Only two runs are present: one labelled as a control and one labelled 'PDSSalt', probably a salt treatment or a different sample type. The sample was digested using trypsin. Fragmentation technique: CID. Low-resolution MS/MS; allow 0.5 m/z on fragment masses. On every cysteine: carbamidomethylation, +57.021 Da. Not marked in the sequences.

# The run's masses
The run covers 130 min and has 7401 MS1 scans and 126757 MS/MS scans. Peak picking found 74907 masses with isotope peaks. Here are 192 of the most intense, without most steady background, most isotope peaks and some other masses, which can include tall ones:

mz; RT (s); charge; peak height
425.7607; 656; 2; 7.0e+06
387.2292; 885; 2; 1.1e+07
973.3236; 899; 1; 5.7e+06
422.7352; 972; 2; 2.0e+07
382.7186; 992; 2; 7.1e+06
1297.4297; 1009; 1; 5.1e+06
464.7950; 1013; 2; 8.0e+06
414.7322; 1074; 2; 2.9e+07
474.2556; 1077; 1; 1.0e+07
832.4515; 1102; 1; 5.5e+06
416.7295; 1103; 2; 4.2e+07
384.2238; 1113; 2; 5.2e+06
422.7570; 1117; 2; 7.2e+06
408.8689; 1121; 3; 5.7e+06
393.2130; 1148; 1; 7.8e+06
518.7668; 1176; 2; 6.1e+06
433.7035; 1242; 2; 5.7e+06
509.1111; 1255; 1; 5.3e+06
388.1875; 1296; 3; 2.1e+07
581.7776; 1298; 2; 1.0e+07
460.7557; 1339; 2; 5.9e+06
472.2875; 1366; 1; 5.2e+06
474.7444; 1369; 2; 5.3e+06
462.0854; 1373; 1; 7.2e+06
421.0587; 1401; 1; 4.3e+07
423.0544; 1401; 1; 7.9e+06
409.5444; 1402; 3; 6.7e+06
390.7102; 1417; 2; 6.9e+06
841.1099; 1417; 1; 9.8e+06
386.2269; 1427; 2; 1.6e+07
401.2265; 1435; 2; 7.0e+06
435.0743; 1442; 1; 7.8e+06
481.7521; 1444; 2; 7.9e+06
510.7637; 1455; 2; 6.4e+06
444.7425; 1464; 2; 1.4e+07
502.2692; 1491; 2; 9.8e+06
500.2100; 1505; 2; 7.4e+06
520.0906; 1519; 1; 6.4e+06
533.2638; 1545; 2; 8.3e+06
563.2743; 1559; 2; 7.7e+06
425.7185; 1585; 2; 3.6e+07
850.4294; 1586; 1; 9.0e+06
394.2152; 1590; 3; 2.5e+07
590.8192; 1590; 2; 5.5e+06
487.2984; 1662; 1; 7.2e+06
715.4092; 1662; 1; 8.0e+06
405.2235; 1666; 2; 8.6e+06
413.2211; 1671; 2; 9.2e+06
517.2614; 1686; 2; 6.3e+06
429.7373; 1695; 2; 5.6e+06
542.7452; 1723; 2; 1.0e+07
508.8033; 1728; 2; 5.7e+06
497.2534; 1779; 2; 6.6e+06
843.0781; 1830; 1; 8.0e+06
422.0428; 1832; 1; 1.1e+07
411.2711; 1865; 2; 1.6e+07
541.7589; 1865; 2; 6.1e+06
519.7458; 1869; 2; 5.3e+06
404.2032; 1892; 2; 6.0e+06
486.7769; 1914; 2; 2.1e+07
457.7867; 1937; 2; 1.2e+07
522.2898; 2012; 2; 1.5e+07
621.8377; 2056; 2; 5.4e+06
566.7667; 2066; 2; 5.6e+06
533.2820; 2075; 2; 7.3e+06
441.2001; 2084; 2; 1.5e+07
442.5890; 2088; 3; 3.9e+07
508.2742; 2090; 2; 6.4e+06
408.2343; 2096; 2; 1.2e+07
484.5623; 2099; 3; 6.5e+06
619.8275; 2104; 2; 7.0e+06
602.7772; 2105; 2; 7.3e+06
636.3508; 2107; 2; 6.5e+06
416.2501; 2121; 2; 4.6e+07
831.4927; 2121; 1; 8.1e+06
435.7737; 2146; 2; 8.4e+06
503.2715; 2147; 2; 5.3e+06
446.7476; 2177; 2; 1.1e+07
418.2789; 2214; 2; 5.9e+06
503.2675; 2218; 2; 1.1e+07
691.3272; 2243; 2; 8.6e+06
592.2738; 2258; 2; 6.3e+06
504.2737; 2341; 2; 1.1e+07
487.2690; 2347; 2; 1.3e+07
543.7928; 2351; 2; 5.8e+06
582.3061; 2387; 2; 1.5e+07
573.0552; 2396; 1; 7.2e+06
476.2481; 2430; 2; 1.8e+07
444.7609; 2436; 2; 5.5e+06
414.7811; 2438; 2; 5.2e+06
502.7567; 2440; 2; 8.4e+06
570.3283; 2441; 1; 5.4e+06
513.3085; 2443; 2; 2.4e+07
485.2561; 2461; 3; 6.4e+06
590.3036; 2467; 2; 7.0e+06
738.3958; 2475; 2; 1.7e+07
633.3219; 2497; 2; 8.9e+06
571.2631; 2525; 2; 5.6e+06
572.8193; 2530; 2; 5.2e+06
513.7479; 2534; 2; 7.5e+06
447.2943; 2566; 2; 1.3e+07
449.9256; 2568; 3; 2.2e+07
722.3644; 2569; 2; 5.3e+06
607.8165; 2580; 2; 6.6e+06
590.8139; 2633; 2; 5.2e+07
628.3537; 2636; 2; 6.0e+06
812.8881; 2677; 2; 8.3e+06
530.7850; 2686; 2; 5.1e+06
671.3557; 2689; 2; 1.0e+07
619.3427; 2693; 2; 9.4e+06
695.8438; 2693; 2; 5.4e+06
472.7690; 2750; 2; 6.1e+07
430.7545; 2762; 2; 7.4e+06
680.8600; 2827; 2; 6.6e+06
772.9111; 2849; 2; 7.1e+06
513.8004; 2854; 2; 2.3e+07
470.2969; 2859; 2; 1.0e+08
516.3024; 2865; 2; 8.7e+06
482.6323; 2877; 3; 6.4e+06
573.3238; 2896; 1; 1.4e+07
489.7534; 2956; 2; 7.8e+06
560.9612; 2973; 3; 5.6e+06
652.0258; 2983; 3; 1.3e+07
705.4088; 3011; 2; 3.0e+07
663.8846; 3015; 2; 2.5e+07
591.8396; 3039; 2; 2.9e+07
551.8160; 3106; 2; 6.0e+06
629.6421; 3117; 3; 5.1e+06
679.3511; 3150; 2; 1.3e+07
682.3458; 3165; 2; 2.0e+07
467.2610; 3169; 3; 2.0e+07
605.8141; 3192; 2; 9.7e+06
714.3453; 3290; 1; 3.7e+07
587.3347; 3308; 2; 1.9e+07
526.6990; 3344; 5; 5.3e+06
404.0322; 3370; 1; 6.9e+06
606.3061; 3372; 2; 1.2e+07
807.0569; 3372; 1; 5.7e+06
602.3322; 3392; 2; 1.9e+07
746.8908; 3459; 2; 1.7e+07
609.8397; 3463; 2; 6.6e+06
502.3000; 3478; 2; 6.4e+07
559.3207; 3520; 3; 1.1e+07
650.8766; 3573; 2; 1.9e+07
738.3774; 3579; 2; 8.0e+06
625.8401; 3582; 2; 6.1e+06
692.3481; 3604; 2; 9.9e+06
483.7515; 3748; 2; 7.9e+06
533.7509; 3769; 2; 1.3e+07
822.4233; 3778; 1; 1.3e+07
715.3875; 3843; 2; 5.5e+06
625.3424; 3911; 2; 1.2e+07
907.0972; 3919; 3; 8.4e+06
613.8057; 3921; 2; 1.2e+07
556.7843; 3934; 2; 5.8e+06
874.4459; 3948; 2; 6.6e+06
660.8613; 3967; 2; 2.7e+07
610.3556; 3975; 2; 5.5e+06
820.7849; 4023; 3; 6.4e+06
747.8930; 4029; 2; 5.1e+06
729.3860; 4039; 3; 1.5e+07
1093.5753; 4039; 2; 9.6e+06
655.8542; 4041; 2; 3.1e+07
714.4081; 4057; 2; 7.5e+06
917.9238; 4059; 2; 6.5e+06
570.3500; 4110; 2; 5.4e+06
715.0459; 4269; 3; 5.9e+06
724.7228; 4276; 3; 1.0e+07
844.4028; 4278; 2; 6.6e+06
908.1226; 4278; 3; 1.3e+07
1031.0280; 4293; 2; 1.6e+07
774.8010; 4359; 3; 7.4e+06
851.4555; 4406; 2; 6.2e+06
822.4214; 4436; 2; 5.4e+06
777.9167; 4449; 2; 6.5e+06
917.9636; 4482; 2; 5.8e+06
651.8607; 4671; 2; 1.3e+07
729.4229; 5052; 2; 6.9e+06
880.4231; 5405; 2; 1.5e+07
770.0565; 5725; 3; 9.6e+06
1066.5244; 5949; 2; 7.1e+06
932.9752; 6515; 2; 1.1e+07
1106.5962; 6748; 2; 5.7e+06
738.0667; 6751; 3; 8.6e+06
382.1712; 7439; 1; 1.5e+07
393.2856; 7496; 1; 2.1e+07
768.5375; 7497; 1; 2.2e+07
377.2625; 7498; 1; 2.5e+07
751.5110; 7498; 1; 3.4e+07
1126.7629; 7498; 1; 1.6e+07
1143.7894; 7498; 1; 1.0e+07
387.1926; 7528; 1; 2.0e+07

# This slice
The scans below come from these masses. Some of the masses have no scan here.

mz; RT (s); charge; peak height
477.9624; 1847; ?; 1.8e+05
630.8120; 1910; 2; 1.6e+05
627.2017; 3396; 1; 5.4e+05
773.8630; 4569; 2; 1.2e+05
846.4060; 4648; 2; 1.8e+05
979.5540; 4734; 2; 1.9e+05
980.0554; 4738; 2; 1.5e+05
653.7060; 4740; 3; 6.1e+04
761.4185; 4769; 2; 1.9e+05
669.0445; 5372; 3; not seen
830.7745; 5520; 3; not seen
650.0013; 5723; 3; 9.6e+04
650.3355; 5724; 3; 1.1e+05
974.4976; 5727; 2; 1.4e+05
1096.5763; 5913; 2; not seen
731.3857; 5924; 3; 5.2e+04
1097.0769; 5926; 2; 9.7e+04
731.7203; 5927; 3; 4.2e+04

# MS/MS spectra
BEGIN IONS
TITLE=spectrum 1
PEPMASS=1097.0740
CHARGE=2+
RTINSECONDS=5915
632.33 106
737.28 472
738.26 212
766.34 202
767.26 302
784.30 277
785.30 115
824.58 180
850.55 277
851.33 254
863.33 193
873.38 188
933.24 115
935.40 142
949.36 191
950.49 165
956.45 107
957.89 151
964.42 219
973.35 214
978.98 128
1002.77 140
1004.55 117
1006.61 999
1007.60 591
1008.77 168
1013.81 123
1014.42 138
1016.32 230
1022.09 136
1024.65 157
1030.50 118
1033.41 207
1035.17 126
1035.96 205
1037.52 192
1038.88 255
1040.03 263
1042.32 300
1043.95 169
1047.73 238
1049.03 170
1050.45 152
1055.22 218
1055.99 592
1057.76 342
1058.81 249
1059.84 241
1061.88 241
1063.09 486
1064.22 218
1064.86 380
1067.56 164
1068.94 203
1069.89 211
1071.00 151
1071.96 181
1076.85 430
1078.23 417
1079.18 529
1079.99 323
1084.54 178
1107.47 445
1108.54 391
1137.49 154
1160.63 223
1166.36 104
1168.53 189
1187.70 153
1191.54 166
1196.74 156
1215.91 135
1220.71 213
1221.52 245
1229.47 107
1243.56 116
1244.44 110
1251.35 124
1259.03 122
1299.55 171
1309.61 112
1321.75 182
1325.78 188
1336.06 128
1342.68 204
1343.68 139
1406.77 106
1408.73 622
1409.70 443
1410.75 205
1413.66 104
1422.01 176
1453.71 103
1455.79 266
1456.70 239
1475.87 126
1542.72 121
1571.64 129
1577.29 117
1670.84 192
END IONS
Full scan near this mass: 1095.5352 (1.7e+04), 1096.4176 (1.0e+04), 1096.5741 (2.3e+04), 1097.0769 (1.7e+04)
Best candidate: EVNIDNVSTLTGVISQIFDK selected as M+1
Chance of being right: 0.98
Peak assignments: y6 = 737.28, y7 = 850.55, y8 = 949.36, y9 = 1006.61, y10 = 1107.47, y11 = 1220.71, y12 = 1321.75, y13 = 1408.73, b7 = 784.30, b12 = 1243.56, b13 = 1342.68, b14 = 1455.79, b15 = 1542.72, b16 = 1670.84, y5-H2O = 632.33, b7-H2O = 766.34, b7-NH3 = 767.26, b10-H2O = 1067.56, b11-H2O = 1168.53, y6 13C = 738.26, b7 13C = 785.30, y9 13C = 1007.60, y10 13C = 1108.54, b12 13C = 1244.44, b13 13C = 1343.68, y13 13C = 1409.70, b14 13C = 1456.70

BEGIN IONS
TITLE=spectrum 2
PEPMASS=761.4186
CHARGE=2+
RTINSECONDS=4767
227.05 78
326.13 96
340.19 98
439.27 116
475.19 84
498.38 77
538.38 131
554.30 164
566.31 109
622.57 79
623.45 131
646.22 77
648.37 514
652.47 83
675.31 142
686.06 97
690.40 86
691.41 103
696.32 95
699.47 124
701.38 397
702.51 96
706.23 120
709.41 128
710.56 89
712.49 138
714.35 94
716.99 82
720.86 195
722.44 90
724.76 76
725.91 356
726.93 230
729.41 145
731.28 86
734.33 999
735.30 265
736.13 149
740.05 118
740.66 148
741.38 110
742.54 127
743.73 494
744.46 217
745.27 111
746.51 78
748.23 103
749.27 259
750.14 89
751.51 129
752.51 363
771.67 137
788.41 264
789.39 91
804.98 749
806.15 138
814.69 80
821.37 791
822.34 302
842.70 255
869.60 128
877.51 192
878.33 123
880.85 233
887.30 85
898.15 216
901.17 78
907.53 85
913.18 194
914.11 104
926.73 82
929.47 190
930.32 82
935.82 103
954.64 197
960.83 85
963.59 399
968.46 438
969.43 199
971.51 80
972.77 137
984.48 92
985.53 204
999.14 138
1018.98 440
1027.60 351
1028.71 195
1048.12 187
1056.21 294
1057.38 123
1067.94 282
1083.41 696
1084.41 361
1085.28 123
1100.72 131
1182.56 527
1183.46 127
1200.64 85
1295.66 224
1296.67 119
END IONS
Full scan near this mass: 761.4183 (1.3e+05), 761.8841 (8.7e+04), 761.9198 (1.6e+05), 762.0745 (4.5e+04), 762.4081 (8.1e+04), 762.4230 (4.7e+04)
Best candidate: LIIVDFSPVTDFR
Chance of being right: 0.99
Peak assignments: y6 = 734.33, y7 = 821.37, y8 = 968.46, y9 = 1083.41, y10 = 1182.56, y11 = 1295.66, y11++ = 648.37, b2 = 227.05, b3 = 340.19, b4 = 439.27, b5 = 554.30, b6 = 701.38, b7 = 788.41, b9 = 984.48, b11 = 1200.64, precursor-H2O++ = 752.51, b6 13C = 702.51, y6 13C = 735.30, b7 13C = 789.39, y7 13C = 822.34, y8 13C = 969.43, y9 13C = 1084.41, y10 13C = 1183.46, y11 13C = 1296.67

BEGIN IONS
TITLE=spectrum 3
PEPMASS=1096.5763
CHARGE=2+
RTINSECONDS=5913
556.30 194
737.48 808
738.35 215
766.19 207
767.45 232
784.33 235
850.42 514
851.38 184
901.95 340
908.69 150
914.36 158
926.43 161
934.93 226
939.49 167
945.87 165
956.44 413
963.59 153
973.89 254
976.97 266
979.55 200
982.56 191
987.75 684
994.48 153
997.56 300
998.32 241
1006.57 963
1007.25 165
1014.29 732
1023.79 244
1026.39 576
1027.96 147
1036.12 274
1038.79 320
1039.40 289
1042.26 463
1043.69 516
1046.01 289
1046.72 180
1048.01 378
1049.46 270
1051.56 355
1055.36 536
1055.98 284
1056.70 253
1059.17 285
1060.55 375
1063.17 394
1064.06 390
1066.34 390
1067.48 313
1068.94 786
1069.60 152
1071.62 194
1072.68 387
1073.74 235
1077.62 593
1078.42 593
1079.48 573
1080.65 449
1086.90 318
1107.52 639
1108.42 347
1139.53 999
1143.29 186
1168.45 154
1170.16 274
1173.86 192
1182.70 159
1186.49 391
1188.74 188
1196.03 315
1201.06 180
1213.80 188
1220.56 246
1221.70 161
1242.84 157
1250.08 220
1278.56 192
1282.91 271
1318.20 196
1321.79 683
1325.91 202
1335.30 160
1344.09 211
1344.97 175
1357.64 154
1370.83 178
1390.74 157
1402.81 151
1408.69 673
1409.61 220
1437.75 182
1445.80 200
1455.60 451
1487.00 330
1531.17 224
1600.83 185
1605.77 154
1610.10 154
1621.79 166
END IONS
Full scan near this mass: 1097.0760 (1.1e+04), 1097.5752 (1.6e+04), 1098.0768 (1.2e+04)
Best candidate: EVNIDNVSTLTGVISQIFDK
Chance of being right: 0.90
Peak assignments: y6 = 737.48, y7 = 850.42, y9 = 1006.57, y10 = 1107.52, y11 = 1220.56, y12 = 1321.79, y13 = 1408.69, y15 = 1621.79, y18++ = 982.56, b7 = 784.33, b11 = 1186.49, b14 = 1455.60, y13-H2O = 1390.74, b7-H2O = 766.19, b11-H2O = 1168.45, b14-H2O = 1437.75, y6 13C = 738.35, y7 13C = 851.38, y10 13C = 1108.42, y11 13C = 1221.70, y13 13C = 1409.61

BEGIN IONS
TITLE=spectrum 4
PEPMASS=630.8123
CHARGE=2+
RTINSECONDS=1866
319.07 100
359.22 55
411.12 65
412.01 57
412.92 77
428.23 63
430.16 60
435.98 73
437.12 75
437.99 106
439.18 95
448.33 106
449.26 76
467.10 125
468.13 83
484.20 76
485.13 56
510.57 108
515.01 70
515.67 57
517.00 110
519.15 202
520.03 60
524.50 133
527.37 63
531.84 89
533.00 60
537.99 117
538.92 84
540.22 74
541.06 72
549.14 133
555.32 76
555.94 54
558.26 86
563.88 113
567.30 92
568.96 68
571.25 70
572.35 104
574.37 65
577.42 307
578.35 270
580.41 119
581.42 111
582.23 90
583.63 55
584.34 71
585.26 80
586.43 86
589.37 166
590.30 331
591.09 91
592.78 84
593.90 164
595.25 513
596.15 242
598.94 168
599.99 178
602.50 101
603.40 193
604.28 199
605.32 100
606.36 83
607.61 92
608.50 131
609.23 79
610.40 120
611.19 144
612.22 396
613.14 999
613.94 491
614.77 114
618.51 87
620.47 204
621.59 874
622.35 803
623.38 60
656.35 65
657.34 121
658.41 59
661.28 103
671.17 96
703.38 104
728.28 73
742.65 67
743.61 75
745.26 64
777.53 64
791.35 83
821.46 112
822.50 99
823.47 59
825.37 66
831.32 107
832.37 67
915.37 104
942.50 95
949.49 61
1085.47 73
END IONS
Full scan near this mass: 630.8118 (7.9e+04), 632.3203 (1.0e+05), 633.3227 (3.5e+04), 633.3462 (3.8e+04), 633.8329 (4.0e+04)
Best candidate: SVENQLAAEGSR
Chance of being right: 0.99
Peak assignments: y3 = 319.07, y4 = 448.33, y5 = 519.15, y6 = 590.30, y7 = 703.38, y8 = 831.32, y10++ = 537.99, b5 = 558.26, b6 = 671.17, b9 = 942.50, b5-H2O = 540.22, precursor-H2O++ = 621.59, y5 13C = 520.03, y8 13C = 832.37

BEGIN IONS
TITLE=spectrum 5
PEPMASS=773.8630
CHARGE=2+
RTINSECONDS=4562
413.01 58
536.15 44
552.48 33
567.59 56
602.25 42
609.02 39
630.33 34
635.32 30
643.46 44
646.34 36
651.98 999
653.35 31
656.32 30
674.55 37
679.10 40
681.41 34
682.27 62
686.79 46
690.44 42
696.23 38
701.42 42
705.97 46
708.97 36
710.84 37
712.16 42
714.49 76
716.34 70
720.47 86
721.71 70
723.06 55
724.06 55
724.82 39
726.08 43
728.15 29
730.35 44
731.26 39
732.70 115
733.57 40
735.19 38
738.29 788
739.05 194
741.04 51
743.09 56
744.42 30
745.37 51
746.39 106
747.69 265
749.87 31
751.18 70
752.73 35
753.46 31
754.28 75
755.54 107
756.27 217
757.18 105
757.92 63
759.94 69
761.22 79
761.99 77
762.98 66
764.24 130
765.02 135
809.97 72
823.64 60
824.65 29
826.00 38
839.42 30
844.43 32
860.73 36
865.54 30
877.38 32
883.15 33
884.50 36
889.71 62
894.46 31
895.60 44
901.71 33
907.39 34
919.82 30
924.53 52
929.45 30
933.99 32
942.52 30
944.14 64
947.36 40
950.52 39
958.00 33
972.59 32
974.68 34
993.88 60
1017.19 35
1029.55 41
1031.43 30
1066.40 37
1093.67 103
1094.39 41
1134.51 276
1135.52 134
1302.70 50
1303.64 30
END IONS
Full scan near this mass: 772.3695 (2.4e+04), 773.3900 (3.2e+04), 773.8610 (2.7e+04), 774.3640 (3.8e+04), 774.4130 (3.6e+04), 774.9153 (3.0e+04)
Best candidate: DEPAPLNMLDFER
Chance of being right: 0.95
Peak assignments: y9 = 1134.51, y11 = 1302.70, y11++ = 651.98, b7-NH3 = 720.47, precursor-H2O++ = 765.02, y9 13C = 1135.52, y11 13C = 1303.64

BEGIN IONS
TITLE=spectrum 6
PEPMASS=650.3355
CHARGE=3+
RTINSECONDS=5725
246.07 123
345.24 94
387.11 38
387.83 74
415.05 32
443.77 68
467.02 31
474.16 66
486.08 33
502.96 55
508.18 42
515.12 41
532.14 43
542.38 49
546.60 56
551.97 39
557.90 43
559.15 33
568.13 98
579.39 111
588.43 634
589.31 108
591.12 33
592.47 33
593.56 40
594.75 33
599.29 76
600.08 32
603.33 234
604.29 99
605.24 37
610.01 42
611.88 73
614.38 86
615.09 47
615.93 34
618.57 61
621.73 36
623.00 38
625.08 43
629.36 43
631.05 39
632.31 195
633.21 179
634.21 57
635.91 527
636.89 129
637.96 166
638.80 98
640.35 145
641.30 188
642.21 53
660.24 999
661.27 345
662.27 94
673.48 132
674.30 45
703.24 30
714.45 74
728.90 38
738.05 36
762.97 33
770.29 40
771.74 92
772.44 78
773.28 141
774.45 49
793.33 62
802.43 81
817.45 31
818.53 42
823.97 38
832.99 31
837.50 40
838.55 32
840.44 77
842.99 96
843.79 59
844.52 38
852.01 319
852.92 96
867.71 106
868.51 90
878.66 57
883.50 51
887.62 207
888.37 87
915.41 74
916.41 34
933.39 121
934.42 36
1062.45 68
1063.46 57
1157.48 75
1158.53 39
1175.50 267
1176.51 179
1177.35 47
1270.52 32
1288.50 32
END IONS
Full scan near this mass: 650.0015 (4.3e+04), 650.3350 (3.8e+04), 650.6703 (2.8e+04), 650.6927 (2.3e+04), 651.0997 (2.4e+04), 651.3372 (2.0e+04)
Best candidate: EYLDEALVEILGEEVAR selected as M+1
Chance of being right: 0.99
Peak assignments: y2 = 246.07, y3 = 345.24, y4 = 474.16, y5 = 603.33, y6 = 660.24, y7 = 773.28, y8++ = 443.77, y9++ = 508.18, y10++ = 557.90, y11++ = 614.38, y13++ = 714.45, y14++ = 771.74, b8 = 933.39, b9 = 1062.45, b10 = 1175.50, b10++ = 588.43, b11 = 1288.50, b12++ = 673.48, b14++ = 802.43, b15++ = 852.01, b16++ = 887.62, b6-H2O = 703.24, b8-H2O = 915.41, b10-H2O = 1157.48, b10-H2O++ = 579.39, b11-H2O++ = 635.91, b15-H2O++ = 842.99, y12-NH3++ or y12-H2O++ = 641.30, y5 13C = 604.29, y6 13C = 661.27, y7 13C = 774.45, b8-H2O 13C = 916.41, b8 13C = 934.42, b9 13C = 1063.46, b10-H2O 13C = 1158.53, b10 13C = 1176.51

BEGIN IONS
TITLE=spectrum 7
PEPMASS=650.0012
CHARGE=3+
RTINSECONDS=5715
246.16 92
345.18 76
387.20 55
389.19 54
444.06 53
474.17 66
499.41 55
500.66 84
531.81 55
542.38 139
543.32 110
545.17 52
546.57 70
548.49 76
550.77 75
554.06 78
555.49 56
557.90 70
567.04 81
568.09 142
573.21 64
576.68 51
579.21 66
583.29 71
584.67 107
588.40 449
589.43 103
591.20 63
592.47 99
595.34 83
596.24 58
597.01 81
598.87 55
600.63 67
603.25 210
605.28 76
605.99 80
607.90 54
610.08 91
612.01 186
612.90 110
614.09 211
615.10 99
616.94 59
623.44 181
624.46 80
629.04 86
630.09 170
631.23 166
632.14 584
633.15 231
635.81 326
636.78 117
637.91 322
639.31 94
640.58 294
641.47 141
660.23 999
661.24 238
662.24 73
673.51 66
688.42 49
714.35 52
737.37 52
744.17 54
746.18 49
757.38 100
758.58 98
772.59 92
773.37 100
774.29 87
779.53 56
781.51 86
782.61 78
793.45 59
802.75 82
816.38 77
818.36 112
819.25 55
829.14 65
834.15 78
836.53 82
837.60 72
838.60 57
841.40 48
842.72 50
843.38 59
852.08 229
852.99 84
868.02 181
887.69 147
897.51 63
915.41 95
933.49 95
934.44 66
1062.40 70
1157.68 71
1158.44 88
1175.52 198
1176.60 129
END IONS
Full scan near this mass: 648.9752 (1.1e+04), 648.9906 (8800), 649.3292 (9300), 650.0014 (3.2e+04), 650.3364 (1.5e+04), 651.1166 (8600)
Best candidate: EYLDEALVEILGEEVAR
Chance of being right: 0.99
Peak assignments: y2 = 246.16, y3 = 345.18, y4 = 474.17, y5 = 603.25, y6 = 660.23, y7 = 773.37, y10++ = 557.90, y13++ = 714.35, b8 = 933.49, b9 = 1062.40, b9++ = 531.81, b10 = 1175.52, b10++ = 588.40, b15++ = 852.08, b16++ = 887.69, b5-H2O = 632.14, b7-H2O = 816.38, b8-H2O = 915.41, b11-H2O++ = 635.81, b5-H2O 13C = 633.15, y6 13C = 661.24, b8 13C = 934.44, b10 13C = 1176.60

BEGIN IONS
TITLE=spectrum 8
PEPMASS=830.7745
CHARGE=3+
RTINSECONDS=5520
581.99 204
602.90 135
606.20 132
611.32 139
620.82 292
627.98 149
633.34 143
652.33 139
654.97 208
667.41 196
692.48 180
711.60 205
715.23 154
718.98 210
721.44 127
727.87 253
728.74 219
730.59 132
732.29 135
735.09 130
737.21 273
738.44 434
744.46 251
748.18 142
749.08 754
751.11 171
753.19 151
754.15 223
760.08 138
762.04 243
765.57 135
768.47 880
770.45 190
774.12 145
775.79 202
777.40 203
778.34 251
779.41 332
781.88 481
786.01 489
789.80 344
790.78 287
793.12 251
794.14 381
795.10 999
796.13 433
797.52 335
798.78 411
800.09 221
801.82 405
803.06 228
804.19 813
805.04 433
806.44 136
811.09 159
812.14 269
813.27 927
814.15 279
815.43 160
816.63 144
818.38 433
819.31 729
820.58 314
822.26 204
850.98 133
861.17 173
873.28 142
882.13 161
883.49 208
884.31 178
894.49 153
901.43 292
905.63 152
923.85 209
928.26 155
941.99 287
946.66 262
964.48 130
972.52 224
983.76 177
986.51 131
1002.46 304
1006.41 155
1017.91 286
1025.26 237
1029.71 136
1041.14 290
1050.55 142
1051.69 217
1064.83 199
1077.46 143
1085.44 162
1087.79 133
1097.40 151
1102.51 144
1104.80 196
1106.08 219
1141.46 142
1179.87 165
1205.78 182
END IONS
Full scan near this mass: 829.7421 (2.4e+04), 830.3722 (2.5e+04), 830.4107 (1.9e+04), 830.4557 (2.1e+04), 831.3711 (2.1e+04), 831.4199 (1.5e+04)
Best candidate: AGVLVGTGMGGLQVFSDGVQNLLEK selected as M+1
Chance of being right: 0.40
Peak assignments: y6 = 744.46, y10 = 1102.51, y18++ = 946.66, b13 = 1141.46

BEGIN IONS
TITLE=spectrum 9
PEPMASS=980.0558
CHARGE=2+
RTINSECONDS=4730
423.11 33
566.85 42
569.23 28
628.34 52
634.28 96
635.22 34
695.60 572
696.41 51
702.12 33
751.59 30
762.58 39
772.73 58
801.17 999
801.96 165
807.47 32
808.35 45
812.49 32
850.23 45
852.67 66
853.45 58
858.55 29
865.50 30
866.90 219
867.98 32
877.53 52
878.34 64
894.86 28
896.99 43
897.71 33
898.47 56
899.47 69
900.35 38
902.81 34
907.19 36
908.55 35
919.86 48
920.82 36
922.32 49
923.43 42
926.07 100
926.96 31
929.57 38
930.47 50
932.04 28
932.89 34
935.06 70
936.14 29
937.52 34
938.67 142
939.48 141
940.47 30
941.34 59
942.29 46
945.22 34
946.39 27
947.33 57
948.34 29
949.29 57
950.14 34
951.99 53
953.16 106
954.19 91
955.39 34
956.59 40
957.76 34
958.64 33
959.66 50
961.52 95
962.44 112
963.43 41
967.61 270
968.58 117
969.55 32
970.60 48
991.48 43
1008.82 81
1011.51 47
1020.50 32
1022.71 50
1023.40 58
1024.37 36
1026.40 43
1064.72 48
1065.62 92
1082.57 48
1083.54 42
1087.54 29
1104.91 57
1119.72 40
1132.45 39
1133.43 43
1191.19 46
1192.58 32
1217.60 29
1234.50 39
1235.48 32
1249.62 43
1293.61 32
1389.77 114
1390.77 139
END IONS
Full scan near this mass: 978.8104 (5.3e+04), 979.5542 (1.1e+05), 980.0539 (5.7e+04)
Best candidate: ILMPNPPIDPELPAISIK selected as M+1
Chance of being right: 0.70
Peak assignments: y6 = 628.34, y9 = 967.61, y10 = 1082.57, y13 = 1389.77, y13++ = 695.60, y15++ = 801.17, y16++ = 866.90, b5 = 569.23, b9 = 991.48, b11 = 1217.60, y10-NH3 = 1065.62, b8-H2O = 858.55, y9 13C = 968.58

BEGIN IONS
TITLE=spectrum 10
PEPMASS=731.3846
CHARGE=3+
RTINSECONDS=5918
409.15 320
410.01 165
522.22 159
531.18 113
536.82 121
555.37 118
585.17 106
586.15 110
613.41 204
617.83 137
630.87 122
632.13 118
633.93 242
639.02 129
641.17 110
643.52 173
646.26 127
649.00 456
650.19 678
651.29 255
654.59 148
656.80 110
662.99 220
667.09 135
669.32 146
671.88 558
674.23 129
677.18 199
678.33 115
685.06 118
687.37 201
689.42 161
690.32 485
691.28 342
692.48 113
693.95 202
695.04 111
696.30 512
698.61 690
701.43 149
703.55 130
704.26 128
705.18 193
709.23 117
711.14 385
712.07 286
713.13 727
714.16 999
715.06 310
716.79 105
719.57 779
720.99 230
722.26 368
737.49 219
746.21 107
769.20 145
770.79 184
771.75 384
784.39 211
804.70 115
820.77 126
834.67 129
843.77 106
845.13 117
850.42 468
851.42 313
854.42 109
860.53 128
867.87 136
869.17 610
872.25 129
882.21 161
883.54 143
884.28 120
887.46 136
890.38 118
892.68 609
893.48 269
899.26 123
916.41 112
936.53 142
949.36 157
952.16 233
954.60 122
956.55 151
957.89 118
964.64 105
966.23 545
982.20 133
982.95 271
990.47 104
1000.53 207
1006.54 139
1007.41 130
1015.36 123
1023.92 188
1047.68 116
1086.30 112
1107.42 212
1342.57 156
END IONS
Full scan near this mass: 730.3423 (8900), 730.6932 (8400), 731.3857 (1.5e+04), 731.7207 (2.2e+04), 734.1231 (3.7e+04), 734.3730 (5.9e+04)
Same neutral mass as scan 3, in a different charge state and at about the same time. Recurring here: scan 3's b7, y6, y7, y9 and y10.
Best candidate: EVNIDNVSTLTGVISQIFDK
Chance of being right: 0.99
Peak assignments: y3 = 409.15, y4 = 522.22, y5 = 650.19, y6 = 737.49, y7 = 850.42, y8 = 949.36, y9 = 1006.54, y10 = 1107.42, y13++ = 705.18, y16++ = 869.17, b7 = 784.39, b13 = 1342.57, b13++ = 671.88, b15++ = 771.75, b17++ = 892.68, b18++ = 966.23, b14-H2O++ = 719.57, y5 13C = 651.29, y7 13C = 851.42

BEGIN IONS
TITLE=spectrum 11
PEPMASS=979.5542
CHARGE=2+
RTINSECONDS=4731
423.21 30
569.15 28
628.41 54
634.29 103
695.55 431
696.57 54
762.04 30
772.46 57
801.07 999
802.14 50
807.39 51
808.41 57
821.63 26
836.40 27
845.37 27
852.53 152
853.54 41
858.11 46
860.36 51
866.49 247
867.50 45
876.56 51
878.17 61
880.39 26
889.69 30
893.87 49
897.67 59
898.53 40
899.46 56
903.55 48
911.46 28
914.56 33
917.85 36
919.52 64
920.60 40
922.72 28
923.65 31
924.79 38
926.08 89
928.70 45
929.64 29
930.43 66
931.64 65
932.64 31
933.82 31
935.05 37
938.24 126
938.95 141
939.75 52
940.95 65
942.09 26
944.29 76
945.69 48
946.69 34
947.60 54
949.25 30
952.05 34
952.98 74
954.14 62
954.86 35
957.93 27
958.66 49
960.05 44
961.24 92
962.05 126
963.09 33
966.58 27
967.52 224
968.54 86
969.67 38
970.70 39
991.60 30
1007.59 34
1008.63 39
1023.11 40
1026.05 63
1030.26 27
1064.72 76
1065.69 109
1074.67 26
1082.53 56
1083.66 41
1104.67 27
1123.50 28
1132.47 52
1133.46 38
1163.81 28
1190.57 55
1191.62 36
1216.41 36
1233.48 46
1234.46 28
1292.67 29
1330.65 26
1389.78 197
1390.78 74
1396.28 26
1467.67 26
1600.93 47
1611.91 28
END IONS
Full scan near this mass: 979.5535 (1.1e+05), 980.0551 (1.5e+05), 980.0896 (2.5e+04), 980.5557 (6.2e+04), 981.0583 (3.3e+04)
Best candidate: ILMPNPPIDPELPAISIK
Chance of being right: 0.99
Peak assignments: y6 = 628.41, y9 = 967.52, y10 = 1082.53, y12 = 1292.67, y13 = 1389.78, y13++ = 695.55, y15 = 1600.93, y15++ = 801.07, y16++ = 866.49, b8 = 876.56, b9 = 991.60, b12 = 1330.65, b15 = 1611.91, y8-H2O = 852.53, y10-NH3 = 1065.69, y9 13C = 968.54, y10 13C = 1083.66, y13 13C = 1390.78

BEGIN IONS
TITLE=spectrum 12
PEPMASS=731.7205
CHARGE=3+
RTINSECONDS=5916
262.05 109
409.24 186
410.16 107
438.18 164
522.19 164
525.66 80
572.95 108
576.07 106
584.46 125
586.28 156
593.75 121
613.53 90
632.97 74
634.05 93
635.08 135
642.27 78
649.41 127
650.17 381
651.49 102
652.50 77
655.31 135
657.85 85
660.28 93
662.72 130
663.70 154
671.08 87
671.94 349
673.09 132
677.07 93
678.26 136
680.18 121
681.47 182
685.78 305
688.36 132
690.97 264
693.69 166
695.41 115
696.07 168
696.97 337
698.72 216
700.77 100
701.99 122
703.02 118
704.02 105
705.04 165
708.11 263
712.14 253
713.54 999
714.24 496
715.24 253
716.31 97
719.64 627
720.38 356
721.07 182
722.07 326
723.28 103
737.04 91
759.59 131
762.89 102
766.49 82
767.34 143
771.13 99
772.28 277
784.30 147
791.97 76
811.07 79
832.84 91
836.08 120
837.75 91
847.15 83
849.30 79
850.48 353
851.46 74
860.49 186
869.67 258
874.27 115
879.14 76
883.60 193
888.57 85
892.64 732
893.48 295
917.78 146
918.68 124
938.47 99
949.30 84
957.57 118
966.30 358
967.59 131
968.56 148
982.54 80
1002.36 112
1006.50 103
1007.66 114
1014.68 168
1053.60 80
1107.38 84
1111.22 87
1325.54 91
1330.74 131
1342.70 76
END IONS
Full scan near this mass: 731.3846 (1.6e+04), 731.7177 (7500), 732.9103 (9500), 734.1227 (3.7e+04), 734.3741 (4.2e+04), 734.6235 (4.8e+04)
Best candidate: EVNIDNVSTLTGVISQIFDK selected as M+1
Chance of being right: 0.99
Peak assignments: y2 = 262.05, y3 = 409.24, y4 = 522.19, y5 = 650.17, y7 = 850.48, y9 = 1006.50, y13++ = 705.04, y18++ = 982.54, b7 = 784.30, b11++ = 593.75, b13 = 1342.70, b13++ = 671.94, b16++ = 836.08, b17++ = 892.64, b18++ = 966.30, y6-NH3 = 720.38, b4-H2O = 438.18, b7-H2O = 766.49, b7-NH3 = 767.34, b14-H2O++ = 719.64, y7 13C = 851.46

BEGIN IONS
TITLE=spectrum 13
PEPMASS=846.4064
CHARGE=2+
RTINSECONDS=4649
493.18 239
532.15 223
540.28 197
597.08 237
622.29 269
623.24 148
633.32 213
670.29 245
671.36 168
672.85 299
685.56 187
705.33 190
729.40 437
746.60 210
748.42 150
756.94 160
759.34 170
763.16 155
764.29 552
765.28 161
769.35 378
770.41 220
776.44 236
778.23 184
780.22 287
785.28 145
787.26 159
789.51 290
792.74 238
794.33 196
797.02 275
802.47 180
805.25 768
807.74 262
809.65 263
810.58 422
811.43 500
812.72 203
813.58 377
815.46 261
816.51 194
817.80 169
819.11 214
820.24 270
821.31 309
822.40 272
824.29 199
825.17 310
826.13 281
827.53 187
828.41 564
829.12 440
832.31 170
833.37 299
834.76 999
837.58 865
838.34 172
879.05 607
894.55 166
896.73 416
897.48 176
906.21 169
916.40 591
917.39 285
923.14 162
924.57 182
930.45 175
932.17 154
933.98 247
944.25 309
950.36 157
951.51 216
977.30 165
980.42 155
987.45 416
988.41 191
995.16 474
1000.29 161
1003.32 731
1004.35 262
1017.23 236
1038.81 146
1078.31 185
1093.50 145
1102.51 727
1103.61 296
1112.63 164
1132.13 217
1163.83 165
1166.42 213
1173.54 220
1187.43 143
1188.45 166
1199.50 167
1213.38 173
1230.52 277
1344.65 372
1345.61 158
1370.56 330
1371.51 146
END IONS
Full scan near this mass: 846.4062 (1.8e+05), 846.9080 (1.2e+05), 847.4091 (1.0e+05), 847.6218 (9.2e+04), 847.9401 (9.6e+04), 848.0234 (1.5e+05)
Best candidate: FSLNQDAFFEQFAK
Chance of being right: 0.99
Peak assignments: y4 = 493.18, y5 = 622.29, y6 = 769.35, y7 = 916.40, y8 = 987.45, y9 = 1102.51, y10 = 1230.52, y11 = 1344.65, y12++ = 729.40, b6 = 705.33, b10 = 1199.50, b7-NH3 = 759.34, precursor-H2O++ = 837.58, y6 13C = 770.41, y7 13C = 917.39, y8 13C = 988.41, y9 13C = 1103.61, y11 13C = 1345.61

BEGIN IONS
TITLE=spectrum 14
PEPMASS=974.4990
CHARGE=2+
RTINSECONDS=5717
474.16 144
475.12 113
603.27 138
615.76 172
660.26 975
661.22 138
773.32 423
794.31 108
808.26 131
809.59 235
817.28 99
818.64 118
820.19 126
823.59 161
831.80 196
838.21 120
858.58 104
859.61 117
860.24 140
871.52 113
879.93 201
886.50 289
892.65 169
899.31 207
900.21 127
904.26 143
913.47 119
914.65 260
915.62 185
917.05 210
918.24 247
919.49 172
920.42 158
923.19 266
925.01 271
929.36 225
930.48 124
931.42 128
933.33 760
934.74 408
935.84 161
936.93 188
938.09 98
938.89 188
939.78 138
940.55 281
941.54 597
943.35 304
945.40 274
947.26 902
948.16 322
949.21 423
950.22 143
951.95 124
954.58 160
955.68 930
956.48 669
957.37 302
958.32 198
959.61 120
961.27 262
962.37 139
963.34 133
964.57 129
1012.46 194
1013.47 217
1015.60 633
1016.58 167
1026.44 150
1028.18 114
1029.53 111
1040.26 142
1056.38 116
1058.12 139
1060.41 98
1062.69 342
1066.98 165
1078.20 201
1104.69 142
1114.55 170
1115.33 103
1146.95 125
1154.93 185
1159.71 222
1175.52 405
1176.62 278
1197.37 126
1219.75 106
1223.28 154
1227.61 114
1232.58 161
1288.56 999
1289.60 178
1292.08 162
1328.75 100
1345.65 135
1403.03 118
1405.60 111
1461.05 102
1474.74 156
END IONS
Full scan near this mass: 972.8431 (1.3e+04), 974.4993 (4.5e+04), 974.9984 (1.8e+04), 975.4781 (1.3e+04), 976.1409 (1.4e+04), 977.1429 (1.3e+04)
Same neutral mass as scan 7, in a different charge state and at about the same time. Shared peaks include scan 7's b8, b10, y4, y5, y6 and y7.
Best candidate: EYLDEALVEILGEEVAR
Chance of being right: 0.99
Peak assignments: y4 = 474.16, y5 = 603.27, y6 = 660.26, y7 = 773.32, y8 = 886.50, y9 = 1015.60, y10 = 1114.55, y11 = 1227.61, b8 = 933.33, b10 = 1175.52, b11 = 1288.56, b12 = 1345.65, b13 = 1474.74, y6 13C = 661.22, y9 13C = 1016.58, b10 13C = 1176.62, b11 13C = 1289.60

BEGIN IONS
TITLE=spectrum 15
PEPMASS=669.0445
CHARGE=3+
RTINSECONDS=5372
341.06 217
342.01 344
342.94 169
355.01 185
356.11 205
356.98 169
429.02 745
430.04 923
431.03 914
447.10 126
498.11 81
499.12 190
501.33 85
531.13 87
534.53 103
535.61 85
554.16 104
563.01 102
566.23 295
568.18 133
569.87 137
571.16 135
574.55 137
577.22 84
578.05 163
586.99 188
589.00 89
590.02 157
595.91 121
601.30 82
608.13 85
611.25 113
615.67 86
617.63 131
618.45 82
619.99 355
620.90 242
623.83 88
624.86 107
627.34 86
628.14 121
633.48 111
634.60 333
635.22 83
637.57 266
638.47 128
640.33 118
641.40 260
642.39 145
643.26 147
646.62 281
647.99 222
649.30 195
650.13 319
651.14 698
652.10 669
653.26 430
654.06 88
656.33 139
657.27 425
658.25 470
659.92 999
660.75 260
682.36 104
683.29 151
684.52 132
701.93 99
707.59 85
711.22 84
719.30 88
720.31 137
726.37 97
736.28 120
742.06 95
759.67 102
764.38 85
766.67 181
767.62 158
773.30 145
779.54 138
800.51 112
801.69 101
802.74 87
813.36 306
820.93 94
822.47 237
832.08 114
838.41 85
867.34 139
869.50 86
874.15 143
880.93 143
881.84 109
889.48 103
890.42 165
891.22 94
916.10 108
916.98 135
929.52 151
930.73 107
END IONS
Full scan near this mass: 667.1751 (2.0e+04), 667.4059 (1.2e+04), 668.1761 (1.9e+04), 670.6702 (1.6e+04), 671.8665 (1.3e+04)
Best candidate: ILEITLADLGVTLSNAAYK
Chance of being right: 0.60
Peak assignments: y5 = 566.23, y8 = 867.34, b3 = 356.11, b6 = 683.29, b8 = 869.50, b16++ = 813.36

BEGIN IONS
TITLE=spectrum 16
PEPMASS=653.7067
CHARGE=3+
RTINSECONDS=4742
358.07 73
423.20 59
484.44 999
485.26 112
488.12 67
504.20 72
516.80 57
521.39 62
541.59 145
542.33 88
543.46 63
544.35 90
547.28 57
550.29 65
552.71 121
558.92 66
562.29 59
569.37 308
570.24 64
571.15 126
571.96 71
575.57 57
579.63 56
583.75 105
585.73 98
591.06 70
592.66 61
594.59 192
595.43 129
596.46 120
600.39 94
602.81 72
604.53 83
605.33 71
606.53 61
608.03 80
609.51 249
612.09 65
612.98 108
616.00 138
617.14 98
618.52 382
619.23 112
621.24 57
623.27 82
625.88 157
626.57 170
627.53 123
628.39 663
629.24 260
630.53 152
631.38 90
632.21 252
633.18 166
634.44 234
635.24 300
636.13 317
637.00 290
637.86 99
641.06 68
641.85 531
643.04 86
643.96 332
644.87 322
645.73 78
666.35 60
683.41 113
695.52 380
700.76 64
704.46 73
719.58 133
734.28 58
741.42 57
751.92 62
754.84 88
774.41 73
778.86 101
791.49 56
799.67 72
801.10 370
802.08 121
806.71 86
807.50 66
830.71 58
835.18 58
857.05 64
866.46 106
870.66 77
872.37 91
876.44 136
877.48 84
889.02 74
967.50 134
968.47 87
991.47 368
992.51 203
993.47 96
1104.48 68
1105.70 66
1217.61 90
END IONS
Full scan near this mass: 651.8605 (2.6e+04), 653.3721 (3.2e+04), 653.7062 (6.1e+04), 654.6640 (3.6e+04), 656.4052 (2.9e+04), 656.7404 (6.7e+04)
Best candidate: ILMPNPPIDPELPAISIK selected as M+1
Chance of being right: 0.99
Peak assignments: y6 = 628.39, y8 = 870.66, y9 = 967.50, y9++ = 484.44, y13++ = 695.52, y15++ = 801.10, y16++ = 866.46, b3 = 358.07, b5 = 569.37, b6 = 666.35, b8 = 876.44, b9 = 991.47, b11 = 1217.61, b11++ = 609.51, b15++ = 806.71, b11-H2O++ = 600.39, b5 13C = 570.24, y6 13C = 629.24, b8 13C = 877.48, y9 13C = 968.47, b9 13C = 992.51

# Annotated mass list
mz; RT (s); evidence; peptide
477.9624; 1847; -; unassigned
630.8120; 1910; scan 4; SVENQLAAEGSR
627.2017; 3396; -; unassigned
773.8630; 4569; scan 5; DEPAPLNMLDFER
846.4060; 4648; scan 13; FSLNQDAFFEQFAK
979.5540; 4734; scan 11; ILMPNPPIDPELPAISIK
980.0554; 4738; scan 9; ILMPNPPIDPELPAISIK selected as M+1 (uncertain)
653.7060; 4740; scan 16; ILMPNPPIDPELPAISIK selected as M+1
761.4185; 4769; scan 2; LIIVDFSPVTDFR
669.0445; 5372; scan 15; ILEITLADLGVTLSNAAYK (uncertain)
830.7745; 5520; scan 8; AGVLVGTGMGGLQVFSDGVQNLLEK selected as M+1 (only a guess)
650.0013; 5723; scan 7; EYLDEALVEILGEEVAR
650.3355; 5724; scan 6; EYLDEALVEILGEEVAR selected as M+1
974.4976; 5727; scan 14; EYLDEALVEILGEEVAR
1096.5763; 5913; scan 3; EVNIDNVSTLTGVISQIFDK
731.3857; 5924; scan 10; EVNIDNVSTLTGVISQIFDK
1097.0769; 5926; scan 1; EVNIDNVSTLTGVISQIFDK selected as M+1
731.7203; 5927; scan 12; EVNIDNVSTLTGVISQIFDK selected as M+1